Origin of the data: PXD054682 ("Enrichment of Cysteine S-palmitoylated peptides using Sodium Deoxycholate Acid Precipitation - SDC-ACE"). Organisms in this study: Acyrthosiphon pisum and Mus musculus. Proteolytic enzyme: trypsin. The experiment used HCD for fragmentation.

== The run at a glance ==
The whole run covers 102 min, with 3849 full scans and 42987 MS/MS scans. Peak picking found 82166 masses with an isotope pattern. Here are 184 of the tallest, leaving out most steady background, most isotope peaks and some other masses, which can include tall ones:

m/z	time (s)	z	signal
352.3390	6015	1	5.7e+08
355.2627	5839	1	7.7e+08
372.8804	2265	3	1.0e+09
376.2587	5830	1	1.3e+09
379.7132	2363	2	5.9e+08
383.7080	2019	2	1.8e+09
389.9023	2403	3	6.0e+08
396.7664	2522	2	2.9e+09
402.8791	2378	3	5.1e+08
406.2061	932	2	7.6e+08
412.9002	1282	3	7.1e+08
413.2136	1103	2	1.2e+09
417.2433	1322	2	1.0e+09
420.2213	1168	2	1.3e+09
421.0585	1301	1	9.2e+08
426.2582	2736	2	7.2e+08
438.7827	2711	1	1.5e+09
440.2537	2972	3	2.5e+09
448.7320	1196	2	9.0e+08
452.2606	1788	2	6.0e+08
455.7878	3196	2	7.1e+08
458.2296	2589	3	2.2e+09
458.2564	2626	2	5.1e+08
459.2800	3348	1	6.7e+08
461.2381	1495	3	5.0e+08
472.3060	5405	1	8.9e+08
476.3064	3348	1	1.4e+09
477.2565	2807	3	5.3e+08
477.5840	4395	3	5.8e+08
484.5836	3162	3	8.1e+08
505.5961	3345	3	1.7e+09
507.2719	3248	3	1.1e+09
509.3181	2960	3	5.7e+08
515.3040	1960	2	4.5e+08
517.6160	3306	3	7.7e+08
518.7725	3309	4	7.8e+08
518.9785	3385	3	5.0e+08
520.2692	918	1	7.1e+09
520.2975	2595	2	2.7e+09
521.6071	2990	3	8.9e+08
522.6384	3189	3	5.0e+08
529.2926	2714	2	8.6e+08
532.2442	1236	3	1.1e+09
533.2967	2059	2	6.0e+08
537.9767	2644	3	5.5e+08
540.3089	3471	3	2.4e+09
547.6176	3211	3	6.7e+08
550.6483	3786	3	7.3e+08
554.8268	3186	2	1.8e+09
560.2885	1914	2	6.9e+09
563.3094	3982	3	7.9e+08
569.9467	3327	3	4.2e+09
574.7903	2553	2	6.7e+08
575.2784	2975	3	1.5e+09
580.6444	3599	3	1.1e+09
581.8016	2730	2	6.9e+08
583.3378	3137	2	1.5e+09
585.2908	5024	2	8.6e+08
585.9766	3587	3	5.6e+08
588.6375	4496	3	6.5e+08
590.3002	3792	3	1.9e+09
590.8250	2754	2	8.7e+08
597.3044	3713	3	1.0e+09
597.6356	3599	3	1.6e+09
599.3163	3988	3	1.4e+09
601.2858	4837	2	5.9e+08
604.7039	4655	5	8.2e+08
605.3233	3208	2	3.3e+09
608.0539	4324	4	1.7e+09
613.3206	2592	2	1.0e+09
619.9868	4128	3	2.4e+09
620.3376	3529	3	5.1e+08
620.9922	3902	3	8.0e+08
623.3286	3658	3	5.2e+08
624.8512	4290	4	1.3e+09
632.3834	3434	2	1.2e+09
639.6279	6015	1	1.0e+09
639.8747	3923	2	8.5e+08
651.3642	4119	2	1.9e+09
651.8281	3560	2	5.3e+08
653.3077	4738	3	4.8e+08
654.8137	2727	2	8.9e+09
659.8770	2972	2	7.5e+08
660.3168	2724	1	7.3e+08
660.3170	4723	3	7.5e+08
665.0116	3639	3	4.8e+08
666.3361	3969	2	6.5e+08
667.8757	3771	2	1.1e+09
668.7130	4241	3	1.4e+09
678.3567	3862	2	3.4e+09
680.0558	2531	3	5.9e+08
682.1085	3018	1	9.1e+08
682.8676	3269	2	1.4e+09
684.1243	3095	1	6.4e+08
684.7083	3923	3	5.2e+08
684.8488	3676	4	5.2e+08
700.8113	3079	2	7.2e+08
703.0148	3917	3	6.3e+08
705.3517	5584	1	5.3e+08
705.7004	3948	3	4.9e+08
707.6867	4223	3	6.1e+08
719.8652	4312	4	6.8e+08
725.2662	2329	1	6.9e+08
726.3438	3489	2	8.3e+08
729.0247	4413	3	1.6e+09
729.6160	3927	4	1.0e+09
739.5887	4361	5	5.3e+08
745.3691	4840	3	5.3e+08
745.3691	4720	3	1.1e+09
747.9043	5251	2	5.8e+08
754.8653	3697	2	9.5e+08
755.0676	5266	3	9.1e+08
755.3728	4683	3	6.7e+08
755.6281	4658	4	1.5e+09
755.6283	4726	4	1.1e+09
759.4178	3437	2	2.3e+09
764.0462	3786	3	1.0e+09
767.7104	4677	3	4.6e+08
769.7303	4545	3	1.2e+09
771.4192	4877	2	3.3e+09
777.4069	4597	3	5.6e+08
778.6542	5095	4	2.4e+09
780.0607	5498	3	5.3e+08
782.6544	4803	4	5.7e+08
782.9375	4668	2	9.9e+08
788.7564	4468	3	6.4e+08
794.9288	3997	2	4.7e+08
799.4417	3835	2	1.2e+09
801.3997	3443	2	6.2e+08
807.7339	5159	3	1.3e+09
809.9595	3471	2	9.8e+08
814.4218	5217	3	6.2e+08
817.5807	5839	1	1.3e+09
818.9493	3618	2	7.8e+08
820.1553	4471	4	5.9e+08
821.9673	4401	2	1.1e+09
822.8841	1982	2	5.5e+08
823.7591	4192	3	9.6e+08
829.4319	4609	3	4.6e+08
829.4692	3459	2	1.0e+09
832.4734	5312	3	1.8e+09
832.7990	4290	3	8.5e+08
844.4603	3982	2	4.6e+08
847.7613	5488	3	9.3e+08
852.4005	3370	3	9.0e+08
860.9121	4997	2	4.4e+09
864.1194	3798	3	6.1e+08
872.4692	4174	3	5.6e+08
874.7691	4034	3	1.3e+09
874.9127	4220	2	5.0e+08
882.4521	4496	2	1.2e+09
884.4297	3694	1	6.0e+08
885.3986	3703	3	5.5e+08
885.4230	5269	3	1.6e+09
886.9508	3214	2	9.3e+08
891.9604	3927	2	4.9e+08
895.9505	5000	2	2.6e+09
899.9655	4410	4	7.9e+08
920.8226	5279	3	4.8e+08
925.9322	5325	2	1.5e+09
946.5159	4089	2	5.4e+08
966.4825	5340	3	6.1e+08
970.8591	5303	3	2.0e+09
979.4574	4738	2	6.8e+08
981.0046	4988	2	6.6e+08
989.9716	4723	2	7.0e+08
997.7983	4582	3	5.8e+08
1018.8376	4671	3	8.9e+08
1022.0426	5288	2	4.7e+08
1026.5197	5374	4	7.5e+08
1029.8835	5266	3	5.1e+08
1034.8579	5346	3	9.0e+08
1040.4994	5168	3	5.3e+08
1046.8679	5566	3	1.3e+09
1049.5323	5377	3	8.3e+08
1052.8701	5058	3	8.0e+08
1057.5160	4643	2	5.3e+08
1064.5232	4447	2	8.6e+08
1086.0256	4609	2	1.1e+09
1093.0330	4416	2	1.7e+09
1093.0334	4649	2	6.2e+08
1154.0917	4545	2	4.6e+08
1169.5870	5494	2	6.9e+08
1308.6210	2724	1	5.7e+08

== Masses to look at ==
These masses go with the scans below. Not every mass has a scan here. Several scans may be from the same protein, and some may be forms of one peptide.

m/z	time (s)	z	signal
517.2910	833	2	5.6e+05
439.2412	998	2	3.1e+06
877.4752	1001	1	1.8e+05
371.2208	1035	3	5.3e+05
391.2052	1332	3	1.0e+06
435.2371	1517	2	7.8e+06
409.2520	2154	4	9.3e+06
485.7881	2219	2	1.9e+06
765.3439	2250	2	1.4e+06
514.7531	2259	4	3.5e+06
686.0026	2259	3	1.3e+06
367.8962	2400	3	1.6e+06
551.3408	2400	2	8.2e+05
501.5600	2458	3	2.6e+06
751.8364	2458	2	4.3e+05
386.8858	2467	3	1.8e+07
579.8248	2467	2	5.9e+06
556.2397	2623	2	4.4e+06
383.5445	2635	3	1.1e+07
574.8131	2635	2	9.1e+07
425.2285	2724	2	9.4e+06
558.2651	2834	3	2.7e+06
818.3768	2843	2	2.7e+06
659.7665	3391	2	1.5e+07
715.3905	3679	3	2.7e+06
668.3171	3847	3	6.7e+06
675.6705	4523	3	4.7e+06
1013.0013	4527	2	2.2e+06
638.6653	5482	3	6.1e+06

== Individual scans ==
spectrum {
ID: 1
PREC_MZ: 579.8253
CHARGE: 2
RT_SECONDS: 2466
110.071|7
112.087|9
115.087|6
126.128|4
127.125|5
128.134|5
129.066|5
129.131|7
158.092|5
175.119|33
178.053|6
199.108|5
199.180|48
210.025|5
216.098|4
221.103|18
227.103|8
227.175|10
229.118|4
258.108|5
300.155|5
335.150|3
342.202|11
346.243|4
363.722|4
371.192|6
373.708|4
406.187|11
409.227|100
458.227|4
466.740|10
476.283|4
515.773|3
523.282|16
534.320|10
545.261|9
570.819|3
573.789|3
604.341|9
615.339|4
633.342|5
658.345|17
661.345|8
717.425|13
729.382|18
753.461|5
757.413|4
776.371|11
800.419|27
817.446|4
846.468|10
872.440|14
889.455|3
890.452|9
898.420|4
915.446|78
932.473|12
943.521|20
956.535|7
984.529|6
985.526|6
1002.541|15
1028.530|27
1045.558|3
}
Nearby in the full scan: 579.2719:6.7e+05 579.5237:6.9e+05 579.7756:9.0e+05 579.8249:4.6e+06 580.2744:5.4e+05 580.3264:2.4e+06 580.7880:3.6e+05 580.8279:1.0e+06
Candidates:
* IIDAALRAC(cam)R [confident]
Source protein: Cytochrome c oxidase subunit 5A, mitochondrial (Cox5a, P12787)
What each peak is: y(1) at 175.119, y(2) at 335.150, y(3) at 406.187, y(6)^2 at 373.708, y(7) at 817.446, y(7)^2 at 409.227, y(8) at 932.473, y(8)^2 at 466.740, y(9) at 1045.558, y(9)^2 at 523.282, b(2) at 227.175, b(3) at 342.202, b(7) at 753.461, b(9) at 984.529, y(1)-17 at 158.092, y(4)-17 at 545.261, y(5)-17 at 658.345, y(6)-17 at 729.382, y(7)-17 at 800.419, y(8)-17 at 915.446, y(8)-17^2 at 458.227, y(9)-17 at 1028.530, a(2) at 199.180, a(9) at 956.535, prec-18^2 at 570.819, int(ID) at 229.118, int(DAA) at 258.108, int(IDA) at 300.155, int(IDAA) at 371.192, Imm-R-17 at 112.087, b(9) 13C at 985.526

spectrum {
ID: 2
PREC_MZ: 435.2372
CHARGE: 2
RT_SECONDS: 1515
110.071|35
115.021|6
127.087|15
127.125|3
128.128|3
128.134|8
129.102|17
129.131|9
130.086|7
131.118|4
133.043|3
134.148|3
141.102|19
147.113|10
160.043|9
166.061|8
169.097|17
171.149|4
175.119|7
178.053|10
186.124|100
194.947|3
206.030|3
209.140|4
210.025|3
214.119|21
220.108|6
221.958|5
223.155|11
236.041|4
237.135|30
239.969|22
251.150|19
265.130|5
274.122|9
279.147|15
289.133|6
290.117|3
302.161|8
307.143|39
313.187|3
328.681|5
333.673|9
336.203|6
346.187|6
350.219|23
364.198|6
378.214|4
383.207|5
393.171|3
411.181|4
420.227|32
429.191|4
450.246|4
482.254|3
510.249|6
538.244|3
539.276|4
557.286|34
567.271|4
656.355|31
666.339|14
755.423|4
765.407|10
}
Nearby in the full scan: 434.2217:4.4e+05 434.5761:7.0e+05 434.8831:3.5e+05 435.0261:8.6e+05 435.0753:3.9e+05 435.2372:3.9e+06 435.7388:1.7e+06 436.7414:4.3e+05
Candidates:
* NVVHLC(cam)K [confident]
Source protein: Threonine synthase-like 2 (Thnsl2, Q80W22)
What each peak is: y(1) at 147.113, y(2) at 307.143, y(3) at 420.227, y(4) at 557.286, y(4)^2 at 279.147, y(5) at 656.355, y(5)^2 at 328.681, y(6) at 755.423, y(6)^2 at 378.214, b(2) at 214.119, b(3) at 313.187, b(4) at 450.246, y(1)-18 at 129.102, y(1)-17 at 130.086, y(2)-18 at 289.133, y(2)-17 at 290.117, y(4)-18 at 539.276, a(2) at 186.124, int(VH-28) at 209.140, int(HL-28) at 223.155, int(VH) at 237.135, int(HL) at 251.150, int(LC(cam)) at 274.122, int(VVH) at 336.203, int(VHL) at 350.219, int(HLC(cam)) at 411.181, int(VHLC(cam)) at 510.249, Imm-H at 110.071, Imm-C(cam) at 133.043

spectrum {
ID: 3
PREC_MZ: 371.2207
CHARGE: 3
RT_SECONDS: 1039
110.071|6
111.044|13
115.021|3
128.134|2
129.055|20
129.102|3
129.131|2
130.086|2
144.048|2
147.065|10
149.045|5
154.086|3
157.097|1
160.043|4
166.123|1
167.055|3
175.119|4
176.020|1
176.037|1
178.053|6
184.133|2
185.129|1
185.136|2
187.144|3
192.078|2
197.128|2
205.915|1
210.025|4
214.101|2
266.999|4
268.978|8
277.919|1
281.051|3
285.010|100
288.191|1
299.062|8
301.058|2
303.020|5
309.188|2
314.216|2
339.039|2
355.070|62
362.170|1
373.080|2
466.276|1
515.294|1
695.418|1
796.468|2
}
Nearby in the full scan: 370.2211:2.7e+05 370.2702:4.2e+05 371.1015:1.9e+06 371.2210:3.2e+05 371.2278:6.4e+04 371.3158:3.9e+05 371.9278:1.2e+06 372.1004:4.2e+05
Candidates:
* TTITTKKYR [probable]
Source protein: Protein POF1B (Pof1b, Q8K4L4)
What each peak is: y(1) at 175.119, y(3) at 466.276, y(5) at 695.418, y(6) at 796.468, a(3) at 288.191

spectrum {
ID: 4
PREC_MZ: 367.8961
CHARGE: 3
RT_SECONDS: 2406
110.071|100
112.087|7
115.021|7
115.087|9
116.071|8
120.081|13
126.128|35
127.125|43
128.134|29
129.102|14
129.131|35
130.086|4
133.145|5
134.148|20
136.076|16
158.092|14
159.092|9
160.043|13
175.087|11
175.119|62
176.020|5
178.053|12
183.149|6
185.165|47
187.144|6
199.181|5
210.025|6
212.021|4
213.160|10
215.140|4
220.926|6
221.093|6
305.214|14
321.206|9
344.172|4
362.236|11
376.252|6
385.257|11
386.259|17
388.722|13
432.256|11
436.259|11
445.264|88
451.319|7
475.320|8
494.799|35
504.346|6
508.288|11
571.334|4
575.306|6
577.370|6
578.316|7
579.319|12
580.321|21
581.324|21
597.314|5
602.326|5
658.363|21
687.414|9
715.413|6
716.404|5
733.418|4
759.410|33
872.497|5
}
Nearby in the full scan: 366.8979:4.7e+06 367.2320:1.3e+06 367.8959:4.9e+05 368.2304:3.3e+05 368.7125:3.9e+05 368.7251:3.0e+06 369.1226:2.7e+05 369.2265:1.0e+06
Candidates:
* LVLTSRSGIR [probable]
Source protein: Fatty acid synthase (Fasn, P19096)
What each peak is: y(1) at 175.119, y(4) at 432.256, y(7)^2 at 388.722, y(8)^2 at 445.264, y(9)^2 at 494.799, b(2) at 213.160, y(1)-17 at 158.092, y(5)-17 at 571.334, y(6)-17 at 658.363, y(7)-17 at 759.410, y(8)-17 at 872.497, y(8)-18^2 at 436.259, a(2) at 185.165, Imm-R-17 at 112.087

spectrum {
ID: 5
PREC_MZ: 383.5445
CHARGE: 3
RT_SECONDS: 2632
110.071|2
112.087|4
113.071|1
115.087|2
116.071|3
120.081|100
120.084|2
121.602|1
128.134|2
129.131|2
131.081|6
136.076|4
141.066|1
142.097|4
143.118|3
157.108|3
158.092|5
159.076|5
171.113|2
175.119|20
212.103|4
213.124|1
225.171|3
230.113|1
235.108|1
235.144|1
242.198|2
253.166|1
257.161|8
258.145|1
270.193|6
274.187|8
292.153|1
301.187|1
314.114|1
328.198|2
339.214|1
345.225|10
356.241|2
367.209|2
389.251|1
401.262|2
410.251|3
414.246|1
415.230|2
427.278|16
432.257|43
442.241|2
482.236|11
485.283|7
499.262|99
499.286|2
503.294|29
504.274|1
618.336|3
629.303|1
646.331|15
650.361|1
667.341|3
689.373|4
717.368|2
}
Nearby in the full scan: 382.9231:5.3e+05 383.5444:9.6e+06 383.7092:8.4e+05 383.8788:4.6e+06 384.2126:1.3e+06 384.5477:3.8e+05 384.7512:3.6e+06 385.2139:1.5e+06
Candidates:
* RLNDFASAVR [confident]
Source protein: Cytochrome c oxidase subunit 5A, mitochondrial (Cox5a, P12787)
What each peak is: y(1) at 175.119, y(2) at 274.187, y(3) at 345.225, y(4) at 432.257, y(5) at 503.294, y(6) at 650.361, b(2) at 270.193, b(4) at 499.262, b(5) at 646.331, b(6) at 717.368, y(1)-18 at 157.108, y(1)-17 at 158.092, y(2)-17 at 257.161, y(3)-17 at 328.198, y(4)-18 at 414.246, y(4)-17 at 415.230, y(5)-18 at 485.283, b(2)-17 at 253.166, b(3)-17 at 367.209, b(4)-17 at 482.236, b(5)-17 at 629.303, a(2) at 242.198, a(3) at 356.241, a(5) at 618.336, a(6) at 689.373, int(AS-28) at 131.081, int(AS-18) at 141.066, int(AV-28) at 143.118, int(AS) at 159.076, int(AV) at 171.113, int(ASA-18) at 212.103, int(ASA) at 230.113, int(SAV) at 258.145, Imm-R-17 at 112.087, Imm-F at 120.081

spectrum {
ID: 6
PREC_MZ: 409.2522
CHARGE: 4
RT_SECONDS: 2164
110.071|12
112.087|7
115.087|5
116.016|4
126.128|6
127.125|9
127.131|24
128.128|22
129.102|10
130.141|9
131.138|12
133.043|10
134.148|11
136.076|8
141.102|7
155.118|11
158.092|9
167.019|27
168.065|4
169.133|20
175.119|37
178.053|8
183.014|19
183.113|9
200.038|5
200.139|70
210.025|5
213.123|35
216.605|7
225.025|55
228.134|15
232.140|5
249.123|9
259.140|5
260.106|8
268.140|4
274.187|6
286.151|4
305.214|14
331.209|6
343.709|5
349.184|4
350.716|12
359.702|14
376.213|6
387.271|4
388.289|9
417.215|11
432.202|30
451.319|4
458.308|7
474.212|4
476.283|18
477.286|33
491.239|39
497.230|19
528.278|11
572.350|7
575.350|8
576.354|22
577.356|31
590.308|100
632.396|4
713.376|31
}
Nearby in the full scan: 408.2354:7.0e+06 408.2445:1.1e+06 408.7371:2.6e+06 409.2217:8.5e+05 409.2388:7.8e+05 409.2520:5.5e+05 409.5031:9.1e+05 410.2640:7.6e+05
Candidates: no peptide assigned

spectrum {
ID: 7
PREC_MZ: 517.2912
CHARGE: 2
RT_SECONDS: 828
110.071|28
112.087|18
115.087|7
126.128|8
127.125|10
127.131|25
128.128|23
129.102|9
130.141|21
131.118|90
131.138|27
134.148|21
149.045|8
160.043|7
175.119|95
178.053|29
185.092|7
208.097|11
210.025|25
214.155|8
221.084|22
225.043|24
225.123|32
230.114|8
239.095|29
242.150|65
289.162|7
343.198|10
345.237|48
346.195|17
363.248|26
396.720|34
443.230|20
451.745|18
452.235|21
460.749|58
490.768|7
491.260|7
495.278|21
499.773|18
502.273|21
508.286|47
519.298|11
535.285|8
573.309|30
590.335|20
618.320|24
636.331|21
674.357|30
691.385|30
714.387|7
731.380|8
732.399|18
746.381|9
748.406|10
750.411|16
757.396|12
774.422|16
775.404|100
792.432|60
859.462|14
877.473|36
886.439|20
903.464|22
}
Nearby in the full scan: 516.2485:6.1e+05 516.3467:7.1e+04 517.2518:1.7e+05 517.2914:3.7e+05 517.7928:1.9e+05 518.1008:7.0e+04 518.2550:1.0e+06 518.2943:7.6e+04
Candidates:
* LQTTATSRR [confident]
Source protein: Fatty acid synthase (Fasn, P19096)
What each peak is: y(1) at 175.119, y(4) at 519.298, y(5) at 590.335, y(6) at 691.385, y(6)^2 at 346.195, y(7) at 792.432, y(7)^2 at 396.720, y(8)^2 at 460.749, b(2) at 242.150, b(3) at 343.198, b(8) at 859.462, y(4)-17 at 502.273, y(5)-17 at 573.309, y(6)-17 at 674.357, y(7)-18 at 774.422, y(7)-17 at 775.404, y(8)-17 at 903.464, y(8)-18^2 at 451.745, y(8)-17^2 at 452.235, b(2)-17 at 225.123, a(2) at 214.155, prec-18^2 at 508.286, int(QT) at 230.114, Imm-R-17 at 112.087

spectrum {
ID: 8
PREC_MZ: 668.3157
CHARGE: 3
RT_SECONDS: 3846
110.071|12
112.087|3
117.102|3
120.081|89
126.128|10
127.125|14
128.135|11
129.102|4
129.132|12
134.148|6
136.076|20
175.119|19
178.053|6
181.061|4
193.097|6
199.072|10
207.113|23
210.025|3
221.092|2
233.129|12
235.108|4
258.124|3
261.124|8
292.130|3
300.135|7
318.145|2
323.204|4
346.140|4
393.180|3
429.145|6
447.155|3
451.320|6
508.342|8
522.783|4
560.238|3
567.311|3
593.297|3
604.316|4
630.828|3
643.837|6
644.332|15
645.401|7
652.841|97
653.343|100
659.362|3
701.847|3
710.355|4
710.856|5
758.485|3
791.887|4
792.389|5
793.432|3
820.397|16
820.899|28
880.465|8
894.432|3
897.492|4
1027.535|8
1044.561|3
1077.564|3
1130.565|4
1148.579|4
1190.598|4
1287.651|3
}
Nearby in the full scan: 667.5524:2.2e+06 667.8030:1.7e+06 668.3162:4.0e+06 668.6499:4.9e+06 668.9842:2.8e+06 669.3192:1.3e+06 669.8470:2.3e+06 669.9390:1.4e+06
Candidates:
* (ac)-SSFGYDPYFSTSYKRR [confident]
Source protein: Neurofilament light polypeptide (Nefl, P08551)
What each peak is: y(1) at 175.119, y(7) at 897.492, y(8) at 1044.561, y(8)^2 at 522.783, y(9)^2 at 604.316, y(10)^2 at 652.841, y(11)^2 at 710.355, y(12)^2 at 791.887, y(13)^2 at 820.397, y(6)-17 at 793.432, y(7)-17 at 880.465, y(8)-17 at 1027.535, y(9)-17 at 1190.598, y(10)-17 at 1287.651, y(10)-18^2 at 643.837, y(10)-17^2 at 644.332, y(11)-17^2 at 701.847, b(2)-18 at 199.072, b(3)-18 at 346.140, int(GY-28) at 193.097, int(SF-28) at 207.113, int(GY) at 221.092, int(PY-28) at 233.129, int(SF) at 235.108, int(PY) at 261.124, int(SFG) at 292.130, Imm-R-17 at 112.087, Imm-F at 120.081, Imm-Y at 136.076, y(10)^2 13C at 653.343, y(11)^2 13C at 710.856, y(12)^2 13C at 792.389, y(13)^2 13C at 820.899

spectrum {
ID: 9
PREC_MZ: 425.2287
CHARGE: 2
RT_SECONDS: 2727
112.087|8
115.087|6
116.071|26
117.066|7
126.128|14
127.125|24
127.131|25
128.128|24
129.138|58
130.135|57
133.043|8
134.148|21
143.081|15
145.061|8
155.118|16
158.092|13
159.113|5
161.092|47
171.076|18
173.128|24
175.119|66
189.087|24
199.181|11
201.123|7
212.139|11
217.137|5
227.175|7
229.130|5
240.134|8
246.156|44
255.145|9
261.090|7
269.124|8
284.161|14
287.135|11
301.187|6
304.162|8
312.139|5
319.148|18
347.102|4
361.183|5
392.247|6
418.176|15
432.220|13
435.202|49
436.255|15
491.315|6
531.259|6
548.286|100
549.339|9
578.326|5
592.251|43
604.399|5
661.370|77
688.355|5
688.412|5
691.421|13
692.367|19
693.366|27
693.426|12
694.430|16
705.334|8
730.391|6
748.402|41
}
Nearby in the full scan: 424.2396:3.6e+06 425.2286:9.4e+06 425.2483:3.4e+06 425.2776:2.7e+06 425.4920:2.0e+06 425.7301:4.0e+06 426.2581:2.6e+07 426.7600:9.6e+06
Candidates:
* TSLEMLR [probable]
Source protein: Ionotropic glutamate receptor C-terminal domain-containing protein (A0A8R2JS42, Acyrthosiphon pisum)
What each peak is: y(1) at 175.119, y(4) at 548.286, y(5) at 661.370, y(6) at 748.402, b(2) at 189.087, y(1)-17 at 158.092, y(4)-17 at 531.259, y(6)-18 at 730.391, b(2)-18 at 171.076, b(3)-18 at 284.161, a(2) at 161.092, Imm-R-17 at 112.087

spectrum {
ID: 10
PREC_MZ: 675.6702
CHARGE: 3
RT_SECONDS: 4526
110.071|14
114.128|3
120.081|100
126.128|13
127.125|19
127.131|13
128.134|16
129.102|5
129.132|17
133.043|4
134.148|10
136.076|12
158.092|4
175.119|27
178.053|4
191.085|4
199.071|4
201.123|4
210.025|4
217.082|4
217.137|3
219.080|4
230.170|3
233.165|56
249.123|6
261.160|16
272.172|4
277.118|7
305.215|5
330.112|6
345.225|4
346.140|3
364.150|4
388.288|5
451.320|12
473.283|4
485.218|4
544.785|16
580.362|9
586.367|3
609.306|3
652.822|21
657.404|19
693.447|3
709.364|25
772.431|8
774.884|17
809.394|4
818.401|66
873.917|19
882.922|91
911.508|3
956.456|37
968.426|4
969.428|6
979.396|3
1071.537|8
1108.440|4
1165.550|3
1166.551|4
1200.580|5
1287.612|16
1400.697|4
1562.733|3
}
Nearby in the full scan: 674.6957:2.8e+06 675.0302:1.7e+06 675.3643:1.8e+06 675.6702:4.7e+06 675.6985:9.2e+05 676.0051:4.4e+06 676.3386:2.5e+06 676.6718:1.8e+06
Candidates:
* LFESMLSEC(cam)RDALQAVR [confident]
Source protein: Signal recognition particle subunit SRP68 (Srp68, Q8BMA6)
What each peak is: y(1) at 175.119, y(3) at 345.225, y(4) at 473.283, y(5) at 586.367, y(6) at 657.404, y(7) at 772.431, y(9)^2 at 544.785, y(10)^2 at 609.306, y(11)^2 at 652.822, y(12)^2 at 709.364, y(13)^2 at 774.884, y(14)^2 at 818.401, y(15)^2 at 882.922, y(16)^2 at 956.456, b(2) at 261.160, y(1)-17 at 158.092, y(8)-17 at 911.508, y(9)-17 at 1071.537, y(10)-17 at 1200.580, y(11)-17 at 1287.612, y(12)-17 at 1400.697, y(14)-18^2 at 809.394, y(15)-18^2 at 873.917, a(2) at 233.165, int(SM-28) at 191.085, int(ES-18) at 199.071, int(LS) at 201.123, int(ES) at 217.082, int(SM) at 219.080, int(FE-28) at 249.123, int(FE) at 277.118, int(FES-18) at 346.140, int(FES) at 364.150, Imm-F at 120.081, Imm-C(cam) at 133.043

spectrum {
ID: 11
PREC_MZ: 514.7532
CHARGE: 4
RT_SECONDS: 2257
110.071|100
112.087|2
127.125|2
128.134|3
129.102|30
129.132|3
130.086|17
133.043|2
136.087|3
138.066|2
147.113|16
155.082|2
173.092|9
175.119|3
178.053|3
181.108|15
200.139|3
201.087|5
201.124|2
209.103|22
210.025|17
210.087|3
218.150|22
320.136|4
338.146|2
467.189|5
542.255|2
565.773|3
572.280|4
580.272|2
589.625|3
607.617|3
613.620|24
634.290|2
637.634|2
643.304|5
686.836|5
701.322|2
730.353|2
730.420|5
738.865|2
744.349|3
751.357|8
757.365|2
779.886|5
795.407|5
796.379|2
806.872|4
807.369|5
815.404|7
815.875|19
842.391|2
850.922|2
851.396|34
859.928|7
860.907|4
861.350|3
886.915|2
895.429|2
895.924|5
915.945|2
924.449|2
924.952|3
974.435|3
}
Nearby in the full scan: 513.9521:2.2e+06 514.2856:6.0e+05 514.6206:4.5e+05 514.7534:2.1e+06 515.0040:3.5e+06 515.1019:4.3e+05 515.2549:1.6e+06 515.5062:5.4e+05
Candidates:
* HAEELERLC(cam)ESNRVDAK [confident]
Source protein: Signal recognition particle subunit SRP68 (Srp68, Q8BMA6)
What each peak is: y(1) at 147.113, y(2) at 218.150, y(12)^2 at 738.865, y(13)^2 at 795.407, y(14)^2 at 859.928, y(15)^2 at 924.449, b(2) at 209.103, b(3) at 338.146, b(4) at 467.189, b(5) at 580.272, b(10)^2 at 634.290, b(13)^3 at 542.255, b(15)^3 at 613.620, y(1)-18 at 129.102, y(1)-17 at 130.086, y(2)-18 at 200.139, y(2)-17 at 201.124, y(12)-17^2 at 730.353, y(14)-18^2 at 850.922, y(15)-17^2 at 915.945, b(3)-18 at 320.136, a(2) at 181.108, int(AE-28) at 173.092, int(AE) at 201.087, Imm-H at 110.071, Imm-R-17 at 112.087, Imm-C(cam) at 133.043, y(15)^2 13C at 924.952

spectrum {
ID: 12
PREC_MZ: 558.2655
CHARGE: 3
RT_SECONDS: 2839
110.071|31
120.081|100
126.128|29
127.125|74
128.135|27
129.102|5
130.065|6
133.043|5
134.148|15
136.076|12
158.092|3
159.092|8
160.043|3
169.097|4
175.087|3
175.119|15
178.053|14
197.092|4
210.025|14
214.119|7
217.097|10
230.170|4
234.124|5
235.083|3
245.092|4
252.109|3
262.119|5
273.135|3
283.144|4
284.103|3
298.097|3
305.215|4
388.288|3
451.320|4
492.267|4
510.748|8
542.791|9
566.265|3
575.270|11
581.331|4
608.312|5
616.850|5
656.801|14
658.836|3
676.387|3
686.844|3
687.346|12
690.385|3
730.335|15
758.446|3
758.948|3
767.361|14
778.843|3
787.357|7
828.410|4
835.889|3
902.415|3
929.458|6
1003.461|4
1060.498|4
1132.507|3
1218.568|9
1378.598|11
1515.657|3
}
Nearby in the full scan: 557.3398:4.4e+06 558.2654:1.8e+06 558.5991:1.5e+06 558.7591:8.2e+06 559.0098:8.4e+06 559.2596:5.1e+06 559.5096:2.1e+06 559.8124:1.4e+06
Candidates:
* VNFYETC(cam)EERVAR [confident]
Source protein: Complement C5 (C5, P06684)
What each peak is: y(1) at 175.119, y(8)^2 at 510.748, y(9)^2 at 575.270, y(10)^2 at 656.801, y(11)^2 at 730.335, y(12)^2 at 787.357, b(2) at 214.119, y(1)-17 at 158.092, y(7)-17 at 902.415, y(8)-17 at 1003.461, y(9)-17 at 1132.507, y(9)-18^2 at 566.265, y(12)-17^2 at 778.843, b(2)-17 at 197.092, Imm-F at 120.081, Imm-C(cam) at 133.043, Imm-Y at 136.076

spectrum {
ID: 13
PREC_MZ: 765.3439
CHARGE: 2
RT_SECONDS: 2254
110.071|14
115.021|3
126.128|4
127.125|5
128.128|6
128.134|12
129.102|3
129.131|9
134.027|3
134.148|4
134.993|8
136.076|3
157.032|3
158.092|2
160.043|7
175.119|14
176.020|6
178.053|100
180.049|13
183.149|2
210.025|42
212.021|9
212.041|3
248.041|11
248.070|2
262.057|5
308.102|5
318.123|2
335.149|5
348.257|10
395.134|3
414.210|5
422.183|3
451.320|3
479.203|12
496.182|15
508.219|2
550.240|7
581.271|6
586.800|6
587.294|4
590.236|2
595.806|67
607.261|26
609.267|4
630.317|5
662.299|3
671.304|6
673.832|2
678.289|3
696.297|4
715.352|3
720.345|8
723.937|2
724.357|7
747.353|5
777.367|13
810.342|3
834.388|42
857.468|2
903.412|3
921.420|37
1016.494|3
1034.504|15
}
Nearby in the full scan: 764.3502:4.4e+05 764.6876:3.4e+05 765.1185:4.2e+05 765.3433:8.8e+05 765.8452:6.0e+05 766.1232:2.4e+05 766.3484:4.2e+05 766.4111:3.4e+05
Candidates:
* TSC(triox)RLSGGLGAGSC(cam)R [probable]
Source protein: Keratin, type I cytoskeletal 17 (KRT17, Q04695, Homo sapiens) (or a close relative), a common contaminant
What each peak is: y(1) at 175.119, y(2) at 335.149, y(3) at 422.183, y(4) at 479.203, y(5) at 550.240, y(6) at 607.261, y(7) at 720.345, y(8) at 777.367, y(9) at 834.388, y(10) at 921.420, y(11) at 1034.504, y(12)^2 at 595.806, y(13)^2 at 671.304, b(4) at 496.182, b(5) at 609.267, b(6) at 696.297, b(8) at 810.342, b(14)^2 at 678.289, y(1)-17 at 158.092, y(2)-17 at 318.123, y(6)-17 at 590.236, y(10)-18 at 903.412, y(11)-18 at 1016.494, y(12)-18^2 at 586.800, y(12)-17^2 at 587.294, y(13)-18^2 at 662.299, a(5) at 581.271, int(SC(cam)) at 248.070, int(C(triox)R) at 308.102, int(SC(triox)R) at 395.134, int(SC(triox)RL) at 508.219

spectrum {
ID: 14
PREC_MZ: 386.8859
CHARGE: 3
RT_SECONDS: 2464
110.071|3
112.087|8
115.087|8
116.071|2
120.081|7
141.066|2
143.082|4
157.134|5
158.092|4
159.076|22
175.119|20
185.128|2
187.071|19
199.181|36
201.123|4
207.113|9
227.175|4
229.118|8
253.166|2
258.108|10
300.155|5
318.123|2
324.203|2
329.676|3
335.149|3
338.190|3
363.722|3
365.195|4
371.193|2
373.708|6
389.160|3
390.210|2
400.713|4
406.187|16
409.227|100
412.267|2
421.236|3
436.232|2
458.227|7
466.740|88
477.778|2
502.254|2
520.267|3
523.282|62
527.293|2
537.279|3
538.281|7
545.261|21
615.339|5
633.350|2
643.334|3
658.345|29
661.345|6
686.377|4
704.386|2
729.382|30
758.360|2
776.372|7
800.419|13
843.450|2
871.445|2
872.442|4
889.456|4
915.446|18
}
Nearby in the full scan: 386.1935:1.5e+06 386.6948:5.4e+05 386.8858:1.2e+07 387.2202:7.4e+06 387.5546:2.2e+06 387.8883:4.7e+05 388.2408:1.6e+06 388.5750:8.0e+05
Same neutral mass as scan 1, at another charge and at about the same time. Shared peaks include scan 1's b(2), y(1), y(2), y(3), y(6)^2, y(7)^2, y(8)^2 and y(9)^2.
Candidates:
* IIDAALRAC(cam)R [confident]
Source protein: Cytochrome c oxidase subunit 5A, mitochondrial (Cox5a, P12787)
What each peak is: y(1) at 175.119, y(2) at 335.149, y(3) at 406.187, y(5)^2 at 338.190, y(6)^2 at 373.708, y(7)^2 at 409.227, y(8)^2 at 466.740, y(9)^2 at 523.282, b(2) at 227.175, y(1)-17 at 158.092, y(2)-17 at 318.123, y(3)-17 at 389.160, y(4)-17 at 545.261, y(5)-17 at 658.345, y(5)-17^2 at 329.676, y(6)-17 at 729.382, y(6)-17^2 at 365.195, y(7)-17 at 800.419, y(7)-17^2 at 400.713, y(8)-17 at 915.446, y(8)-17^2 at 458.227, a(2) at 199.181, int(AA-28) at 115.087, int(AA) at 143.082, int(AL-28) at 157.134, int(DA-28) at 159.076, int(AL) at 185.128, int(DA) at 187.071, int(ID-28) at 201.123, int(ID) at 229.118, int(DAA) at 258.108, int(IDA) at 300.155, int(IDAA) at 371.193, int(AALR) at 412.267, Imm-R-17 at 112.087

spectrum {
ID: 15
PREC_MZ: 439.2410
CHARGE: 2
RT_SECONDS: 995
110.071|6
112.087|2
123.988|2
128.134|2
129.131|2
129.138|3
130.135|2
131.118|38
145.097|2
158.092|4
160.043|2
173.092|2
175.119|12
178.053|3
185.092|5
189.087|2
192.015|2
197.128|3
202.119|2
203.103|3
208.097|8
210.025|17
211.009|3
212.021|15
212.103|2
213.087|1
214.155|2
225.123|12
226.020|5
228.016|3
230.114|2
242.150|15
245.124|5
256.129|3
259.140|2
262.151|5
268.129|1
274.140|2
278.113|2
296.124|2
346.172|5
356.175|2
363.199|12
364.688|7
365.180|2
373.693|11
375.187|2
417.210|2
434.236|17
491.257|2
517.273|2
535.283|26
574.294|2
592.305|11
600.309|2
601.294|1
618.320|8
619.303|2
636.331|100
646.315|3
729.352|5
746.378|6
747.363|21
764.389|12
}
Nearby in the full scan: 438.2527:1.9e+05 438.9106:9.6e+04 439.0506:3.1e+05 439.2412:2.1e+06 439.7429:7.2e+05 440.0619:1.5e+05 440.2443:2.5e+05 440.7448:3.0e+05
Relative to scan 7, this peptide measures about 156.10 Da lighter. Recurring here: that scan's b(2) and y(1). Shifted by that mass: scan 7's y(4) to 363.199 (y(3) here), y(5) to 434.236 (y(4) here), y(6) to 535.283 (y(5) here), y(7) to 636.331 (y(6) here).
Candidates:
* LQTTATSR [confident]
Source protein: Fatty acid synthase (Fasn, P19096)
What each peak is: y(1) at 175.119, y(2) at 262.151, y(3) at 363.199, y(4) at 434.236, y(5) at 535.283, y(6) at 636.331, y(7) at 764.389, b(2) at 242.150, y(1)-17 at 158.092, y(2)-17 at 245.124, y(3)-17 at 346.172, y(4)-17 at 417.210, y(5)-18 at 517.273, y(5)-18^2 at 259.140, y(6)-18 at 618.320, y(6)-17 at 619.303, y(7)-18 at 746.378, y(7)-17 at 747.363, y(7)-18^2 at 373.693, b(2)-17 at 225.123, a(2) at 214.155, int(TA-28) at 145.097, int(TA) at 173.092, int(TT-18) at 185.092, int(TS) at 189.087, int(QT-28) at 202.119, int(TT) at 203.103, int(QT-18) at 212.103, int(QT) at 230.114, int(TTA-18) at 256.129, int(TTA) at 274.140, int(TTAT) at 375.187, Imm-R-17 at 112.087

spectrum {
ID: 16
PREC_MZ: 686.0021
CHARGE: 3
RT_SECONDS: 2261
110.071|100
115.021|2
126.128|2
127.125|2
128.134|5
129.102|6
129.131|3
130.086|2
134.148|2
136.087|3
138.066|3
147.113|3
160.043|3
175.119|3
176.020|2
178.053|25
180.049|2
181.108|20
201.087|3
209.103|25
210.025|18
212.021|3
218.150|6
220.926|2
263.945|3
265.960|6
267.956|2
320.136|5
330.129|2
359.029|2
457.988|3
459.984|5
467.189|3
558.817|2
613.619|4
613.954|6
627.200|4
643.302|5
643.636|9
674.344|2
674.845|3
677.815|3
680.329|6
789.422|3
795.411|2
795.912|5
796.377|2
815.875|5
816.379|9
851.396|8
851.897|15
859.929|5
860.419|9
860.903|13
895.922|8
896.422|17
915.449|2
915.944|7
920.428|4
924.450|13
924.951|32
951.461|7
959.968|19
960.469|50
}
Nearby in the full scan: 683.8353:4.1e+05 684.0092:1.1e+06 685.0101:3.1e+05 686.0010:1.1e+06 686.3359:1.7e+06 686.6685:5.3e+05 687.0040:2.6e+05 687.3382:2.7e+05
Same neutral mass as scan 11, in a different charge state and at about the same time. The peaks in common include that scan's b(2), b(4), y(1), y(2), y(13)^2, y(14)^2 and y(15)^2.
Candidates:
* HAEELERLC(cam)ESNRVDAK [confident]
Source protein: Signal recognition particle subunit SRP68 (Srp68, Q8BMA6)
What each peak is: y(1) at 147.113, y(2) at 218.150, y(7) at 789.422, y(11)^2 at 674.344, y(13)^2 at 795.411, y(14)^2 at 859.929, y(15)^2 at 924.450, y(16)^2 at 959.968, b(2) at 209.103, b(4) at 467.189, y(1)-18 at 129.102, y(1)-17 at 130.086, y(15)-18^2 at 915.449, y(15)-17^2 at 915.944, y(16)-17^2 at 951.461, b(3)-18 at 320.136, a(2) at 181.108, prec-17^3 at 680.329, int(AE) at 201.087, int(AEE) at 330.129, Imm-H at 110.071, y(11)^2 13C at 674.845

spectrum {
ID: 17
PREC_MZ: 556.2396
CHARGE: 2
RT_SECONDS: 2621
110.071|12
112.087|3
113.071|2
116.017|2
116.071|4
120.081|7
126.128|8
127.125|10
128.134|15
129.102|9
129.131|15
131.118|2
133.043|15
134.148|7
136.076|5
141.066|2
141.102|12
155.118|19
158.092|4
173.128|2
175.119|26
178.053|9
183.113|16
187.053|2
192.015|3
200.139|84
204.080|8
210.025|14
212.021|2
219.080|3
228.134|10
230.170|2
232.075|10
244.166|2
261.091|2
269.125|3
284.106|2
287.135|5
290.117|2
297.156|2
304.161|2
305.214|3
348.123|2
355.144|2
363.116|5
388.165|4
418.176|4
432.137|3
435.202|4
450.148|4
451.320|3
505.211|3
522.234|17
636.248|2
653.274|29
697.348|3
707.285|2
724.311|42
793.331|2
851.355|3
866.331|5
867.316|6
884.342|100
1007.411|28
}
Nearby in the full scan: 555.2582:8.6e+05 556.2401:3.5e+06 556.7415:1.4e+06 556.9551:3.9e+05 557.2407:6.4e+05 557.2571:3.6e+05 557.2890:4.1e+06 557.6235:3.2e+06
Candidates:
* NIC(cam)AMSMER [confident]
Source protein: Nesprin-2 (Syne2, Q6ZWQ0) (or a close relative)
What each peak is: y(1) at 175.119, y(2) at 304.161, y(3) at 435.202, y(4) at 522.234, y(5) at 653.274, y(6) at 724.311, y(7) at 884.342, b(2) at 228.134, b(3) at 388.165, y(1)-17 at 158.092, y(2)-17 at 287.135, y(3)-17 at 418.176, y(4)-17 at 505.211, y(5)-17 at 636.248, y(6)-17 at 707.285, y(7)-18 at 866.331, y(7)-17 at 867.316, a(2) at 200.139, int(C(cam)A-28) at 204.080, int(MS) at 219.080, int(C(cam)A) at 232.075, int(ME) at 261.091, int(AMS) at 290.117, int(SME) at 348.123, int(C(cam)AM) at 363.116, int(C(cam)AMS) at 450.148, Imm-R-17 at 112.087, Imm-C(cam) at 133.043

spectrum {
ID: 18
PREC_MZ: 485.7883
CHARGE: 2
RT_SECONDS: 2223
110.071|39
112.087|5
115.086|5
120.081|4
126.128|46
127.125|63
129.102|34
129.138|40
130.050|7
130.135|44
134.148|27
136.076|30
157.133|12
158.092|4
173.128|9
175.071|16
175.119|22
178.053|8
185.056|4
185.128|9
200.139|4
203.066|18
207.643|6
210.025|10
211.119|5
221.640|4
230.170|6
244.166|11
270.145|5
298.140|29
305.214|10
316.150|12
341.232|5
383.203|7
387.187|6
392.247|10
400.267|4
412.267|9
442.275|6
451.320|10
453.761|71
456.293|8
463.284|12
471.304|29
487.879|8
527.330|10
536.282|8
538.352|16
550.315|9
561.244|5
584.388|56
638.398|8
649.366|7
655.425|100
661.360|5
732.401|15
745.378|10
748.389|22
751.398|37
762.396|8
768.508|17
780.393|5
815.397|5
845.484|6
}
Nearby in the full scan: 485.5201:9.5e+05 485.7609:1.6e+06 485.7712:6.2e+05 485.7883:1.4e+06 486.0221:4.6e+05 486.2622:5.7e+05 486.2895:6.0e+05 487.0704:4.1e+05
Candidates:
* DSLALARPK [confident]
Source protein: Sortilin-related receptor (Sorl1, O88307)
What each peak is: y(2) at 244.166, y(3) at 400.267, y(4) at 471.304, y(5) at 584.388, y(6) at 655.425, y(7) at 768.508, b(2) at 203.066, b(3) at 316.150, b(4) at 387.187, y(1)-18 at 129.102, y(6)-17 at 638.398, b(2)-18 at 185.056, b(3)-18 at 298.140, a(2) at 175.071, int(LAR) at 341.232, int(ALAR) at 412.267, Imm-R-17 at 112.087

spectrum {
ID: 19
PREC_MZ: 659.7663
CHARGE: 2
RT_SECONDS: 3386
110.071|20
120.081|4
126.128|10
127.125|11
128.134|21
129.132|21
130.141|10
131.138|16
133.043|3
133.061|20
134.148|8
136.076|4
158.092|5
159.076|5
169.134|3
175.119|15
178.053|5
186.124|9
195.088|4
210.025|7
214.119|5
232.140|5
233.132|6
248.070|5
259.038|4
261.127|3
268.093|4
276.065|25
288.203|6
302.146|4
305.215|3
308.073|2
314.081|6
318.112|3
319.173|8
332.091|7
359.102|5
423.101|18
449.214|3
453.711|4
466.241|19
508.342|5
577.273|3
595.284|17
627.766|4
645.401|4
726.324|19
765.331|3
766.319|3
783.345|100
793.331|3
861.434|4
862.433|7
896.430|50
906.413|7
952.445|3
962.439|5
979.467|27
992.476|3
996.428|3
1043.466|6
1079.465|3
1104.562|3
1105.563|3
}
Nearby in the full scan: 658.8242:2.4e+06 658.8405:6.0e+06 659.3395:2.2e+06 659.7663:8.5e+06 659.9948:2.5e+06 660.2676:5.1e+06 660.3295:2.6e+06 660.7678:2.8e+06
Candidates:
* DC(cam)M(ox)LGMEFSGR [confident]
Source protein: Fatty acid synthase (Fasn, P19096)
What each peak is: y(1) at 175.119, y(2) at 232.140, y(3) at 319.173, y(4) at 466.241, y(5) at 595.284, y(6) at 726.324, y(7) at 783.345, y(8) at 896.430, y(9) at 1043.466, b(2) at 276.065, b(3) at 423.101, y(1)-17 at 158.092, y(3)-17 at 302.146, y(4)-17 at 449.214, y(5)-18 at 577.273, y(7)-18 at 765.331, y(7)-17 at 766.319, y(9)-64 at 979.467, b(3)-64 at 359.102, a(2) at 248.070, prec-64^2 at 627.766, int(M(ox)L-28) at 233.132, int(M(ox)L) at 261.127, int(C(cam)M(ox)) at 308.073, int(GME) at 318.112, Imm-F at 120.081, Imm-C(cam) at 133.043

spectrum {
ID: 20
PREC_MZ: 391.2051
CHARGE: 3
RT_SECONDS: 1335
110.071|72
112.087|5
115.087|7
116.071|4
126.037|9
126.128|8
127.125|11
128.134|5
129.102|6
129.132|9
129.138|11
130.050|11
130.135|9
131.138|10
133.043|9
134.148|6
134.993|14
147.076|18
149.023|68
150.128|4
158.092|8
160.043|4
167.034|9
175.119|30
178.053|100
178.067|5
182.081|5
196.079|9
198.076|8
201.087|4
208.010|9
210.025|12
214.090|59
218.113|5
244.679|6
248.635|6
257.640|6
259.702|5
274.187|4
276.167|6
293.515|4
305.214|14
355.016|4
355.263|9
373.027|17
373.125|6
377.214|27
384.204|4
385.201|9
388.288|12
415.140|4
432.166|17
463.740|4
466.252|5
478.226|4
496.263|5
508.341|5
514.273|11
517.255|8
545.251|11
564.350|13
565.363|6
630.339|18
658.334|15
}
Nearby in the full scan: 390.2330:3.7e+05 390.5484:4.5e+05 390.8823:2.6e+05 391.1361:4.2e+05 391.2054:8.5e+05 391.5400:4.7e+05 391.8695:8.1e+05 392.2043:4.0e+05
Candidates:
* C(cam)DRLLHTTR [confident]
Source protein: Nesprin-2 (Syne2, Q6ZWQ0)
What each peak is: y(1) at 175.119, y(2) at 276.167, y(3) at 377.214, y(4) at 514.273, y(4)^2 at 257.640, b(3) at 432.166, b(4) at 545.251, b(5) at 658.334, y(1)-17 at 158.092, y(4)-18 at 496.263, y(4)-18^2 at 248.635, b(3)-17 at 415.140, a(1) at 133.043, a(4) at 517.255, a(5) at 630.339, prec-18^3 at 385.201, Imm-H at 110.071, Imm-R-17 at 112.087

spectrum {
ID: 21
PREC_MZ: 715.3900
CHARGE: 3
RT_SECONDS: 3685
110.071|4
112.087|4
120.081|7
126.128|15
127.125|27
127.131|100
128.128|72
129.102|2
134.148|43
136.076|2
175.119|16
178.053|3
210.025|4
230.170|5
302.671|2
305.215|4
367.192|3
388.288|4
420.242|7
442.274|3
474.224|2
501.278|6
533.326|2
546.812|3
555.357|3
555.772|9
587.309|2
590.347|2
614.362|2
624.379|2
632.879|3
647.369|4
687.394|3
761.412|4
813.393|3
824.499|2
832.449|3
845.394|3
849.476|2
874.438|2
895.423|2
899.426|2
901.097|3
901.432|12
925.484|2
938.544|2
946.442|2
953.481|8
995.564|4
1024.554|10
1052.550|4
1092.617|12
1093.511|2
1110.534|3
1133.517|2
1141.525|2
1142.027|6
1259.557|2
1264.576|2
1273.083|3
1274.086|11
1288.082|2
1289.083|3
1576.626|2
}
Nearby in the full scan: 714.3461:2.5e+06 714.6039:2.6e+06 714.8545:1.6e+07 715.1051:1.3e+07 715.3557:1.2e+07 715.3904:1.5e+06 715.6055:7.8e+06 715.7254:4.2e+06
Candidates:
* RLSPPGGSGSGVPGGGPLLPTAGR [probable]
Source protein: Neuroligin-2 (Nlgn2, Q69ZK9)
What each peak is: y(1) at 175.119, y(5) at 501.278, y(6) at 614.362, y(8) at 824.499, y(10) at 938.544, y(11) at 995.564, y(12) at 1092.617, y(12)^2 at 546.812, b(11) at 953.481, b(12) at 1052.550, b(6)-18 at 590.347, b(7)-18 at 647.369, a(11) at 925.484, a(12) at 1024.554, Imm-R-17 at 112.087

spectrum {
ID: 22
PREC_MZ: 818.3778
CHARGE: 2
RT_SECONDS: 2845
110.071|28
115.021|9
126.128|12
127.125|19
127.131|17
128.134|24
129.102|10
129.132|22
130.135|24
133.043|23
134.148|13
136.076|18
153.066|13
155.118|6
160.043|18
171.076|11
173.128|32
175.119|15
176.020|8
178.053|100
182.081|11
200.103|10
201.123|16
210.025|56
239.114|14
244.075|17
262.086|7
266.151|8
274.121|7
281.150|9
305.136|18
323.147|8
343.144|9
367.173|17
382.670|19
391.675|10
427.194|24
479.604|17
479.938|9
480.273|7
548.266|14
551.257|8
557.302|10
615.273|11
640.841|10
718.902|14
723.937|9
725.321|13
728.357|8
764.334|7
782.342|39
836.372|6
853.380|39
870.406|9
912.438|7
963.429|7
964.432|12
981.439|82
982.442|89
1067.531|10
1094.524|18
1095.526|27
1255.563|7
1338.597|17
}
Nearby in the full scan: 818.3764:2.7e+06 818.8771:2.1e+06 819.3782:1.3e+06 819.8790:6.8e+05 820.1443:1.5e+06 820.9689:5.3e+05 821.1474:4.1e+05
Candidates:
* HTQPSSSGAQLC(cam)TVY [confident]
Source protein: Fatty acid synthase (Fasn, P19096)
What each peak is: y(1) at 182.081, y(2) at 281.150, b(2) at 239.114, b(3) at 367.173, b(5) at 551.257, b(7) at 725.321, b(8) at 782.342, b(8)^2 at 391.675, b(9) at 853.380, b(9)^2 at 427.194, b(10) at 981.439, b(11) at 1094.524, b(8)-18 at 764.334, b(8)-18^2 at 382.670, b(10)-18 at 963.429, Imm-H at 110.071, Imm-C(cam) at 133.043, Imm-Y at 136.076, b(10) 13C at 982.442

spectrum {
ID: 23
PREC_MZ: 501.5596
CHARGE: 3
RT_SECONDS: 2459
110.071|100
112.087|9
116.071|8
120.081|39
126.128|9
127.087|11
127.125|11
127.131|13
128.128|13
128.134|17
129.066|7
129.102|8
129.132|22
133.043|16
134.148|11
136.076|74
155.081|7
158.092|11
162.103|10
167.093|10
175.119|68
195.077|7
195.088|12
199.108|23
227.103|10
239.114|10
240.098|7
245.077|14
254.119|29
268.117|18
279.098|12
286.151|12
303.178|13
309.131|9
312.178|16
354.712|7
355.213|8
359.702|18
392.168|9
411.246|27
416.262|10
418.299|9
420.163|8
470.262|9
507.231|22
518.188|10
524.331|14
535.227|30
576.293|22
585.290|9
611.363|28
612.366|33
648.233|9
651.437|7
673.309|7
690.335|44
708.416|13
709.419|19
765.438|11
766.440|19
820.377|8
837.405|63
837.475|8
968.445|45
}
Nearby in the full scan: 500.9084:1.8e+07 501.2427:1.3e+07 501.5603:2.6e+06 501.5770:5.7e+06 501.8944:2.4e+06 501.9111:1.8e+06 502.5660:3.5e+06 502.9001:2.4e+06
Candidates:
* PENGHMFNC(cam)IQR [confident]
Source protein: Glutathione S-transferase 3, mitochondrial (Mgst3, Q9CPU4)
What each peak is: y(1) at 175.119, y(2) at 303.178, y(3) at 416.262, y(4) at 576.293, y(5) at 690.335, y(6) at 837.405, y(7) at 968.445, b(2) at 227.103, b(5) at 535.227, b(5)^2 at 268.117, y(1)-17 at 158.092, y(2)-17 at 286.151, y(5)-17 at 673.309, y(6)-17 at 820.377, a(2) at 199.108, a(5) at 507.231, int(GH-28) at 167.093, int(GH) at 195.088, int(NGH) at 309.131, Imm-H at 110.071, Imm-R-17 at 112.087, Imm-F at 120.081, Imm-C(cam) at 133.043

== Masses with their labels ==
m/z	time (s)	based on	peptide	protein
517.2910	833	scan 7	LQTTATSRR	Fasn
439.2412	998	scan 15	LQTTATSR	Fasn
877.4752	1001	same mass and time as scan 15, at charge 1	LQTTATSR	Fasn
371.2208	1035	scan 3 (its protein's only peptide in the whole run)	TTITTKKYR	Pof1b (rests on one peptide)
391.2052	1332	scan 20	C(cam)DRLLHTTR	Syne2
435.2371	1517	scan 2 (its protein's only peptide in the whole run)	NVVHLC(cam)K	Thnsl2 (rests on one peptide)
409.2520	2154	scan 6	not assigned	-
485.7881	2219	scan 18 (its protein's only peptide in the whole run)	DSLALARPK	Sorl1 (rests on one peptide)
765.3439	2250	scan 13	TSC(triox)RLSGGLGAGSC(cam)R	KRT17 of Homo sapiens (or a close relative), a contaminant
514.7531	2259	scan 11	HAEELERLC(cam)ESNRVDAK	Srp68
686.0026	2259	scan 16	HAEELERLC(cam)ESNRVDAK	Srp68
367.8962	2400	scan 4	LVLTSRSGIR	Fasn
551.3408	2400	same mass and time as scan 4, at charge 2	LVLTSRSGIR	Fasn
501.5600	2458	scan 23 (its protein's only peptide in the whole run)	PENGHMFNC(cam)IQR	Mgst3 (rests on one peptide)
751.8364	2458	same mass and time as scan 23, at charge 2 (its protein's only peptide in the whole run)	PENGHMFNC(cam)IQR	Mgst3 (rests on one peptide)
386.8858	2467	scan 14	IIDAALRAC(cam)R	Cox5a
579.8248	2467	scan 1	IIDAALRAC(cam)R	Cox5a
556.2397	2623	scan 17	NIC(cam)AMSMER	Syne2 (or a close relative)
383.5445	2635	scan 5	RLNDFASAVR	Cox5a
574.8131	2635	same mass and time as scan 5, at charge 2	RLNDFASAVR	Cox5a
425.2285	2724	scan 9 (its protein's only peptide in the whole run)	TSLEMLR	Ionotropic glutamate receptor C-terminal domain-containing protein (A0A8R2JS42) (rests on one peptide)
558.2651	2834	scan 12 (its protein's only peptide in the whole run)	VNFYETC(cam)EERVAR	C5 (rests on one peptide)
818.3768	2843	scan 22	HTQPSSSGAQLC(cam)TVY	Fasn
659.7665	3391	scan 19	DC(cam)M(ox)LGMEFSGR	Fasn
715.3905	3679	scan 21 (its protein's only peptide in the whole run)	RLSPPGGSGSGVPGGGPLLPTAGR	Nlgn2 (rests on one peptide)
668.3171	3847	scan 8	(ac)-SSFGYDPYFSTSYKRR	Nefl
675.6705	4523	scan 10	LFESMLSEC(cam)RDALQAVR	Srp68
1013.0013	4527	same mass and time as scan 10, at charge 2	LFESMLSEC(cam)RDALQAVR	Srp68
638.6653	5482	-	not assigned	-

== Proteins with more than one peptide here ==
- Scans 1, 5 and 14: 2 peptides of Cytochrome c oxidase subunit 5A, mitochondrial (Cox5a, P12787). These scans cover residues 84-103 of its 146 residues.
- Scans 4, 7, 15, 19 and 22: 5 peptides of Fatty acid synthase (Fasn, P19096). These scans cover residues 1098-1106, 1546-1560, 1589-1599 and 1905-1914 of its 2504 residues.
- Scans 10, 11 and 16: 2 peptides of Signal recognition particle subunit SRP68 (Srp68, Q8BMA6). These scans cover residues 164-180 and 335-351 of its 625 residues.
- Scans 17 and 20: 2 peptides of Nesprin-2 (Syne2, Q6ZWQ0). These scans cover residues 3554-3562 and 6106-6114 of its 6874 residues. 1 of the peptides could also come from a close relative.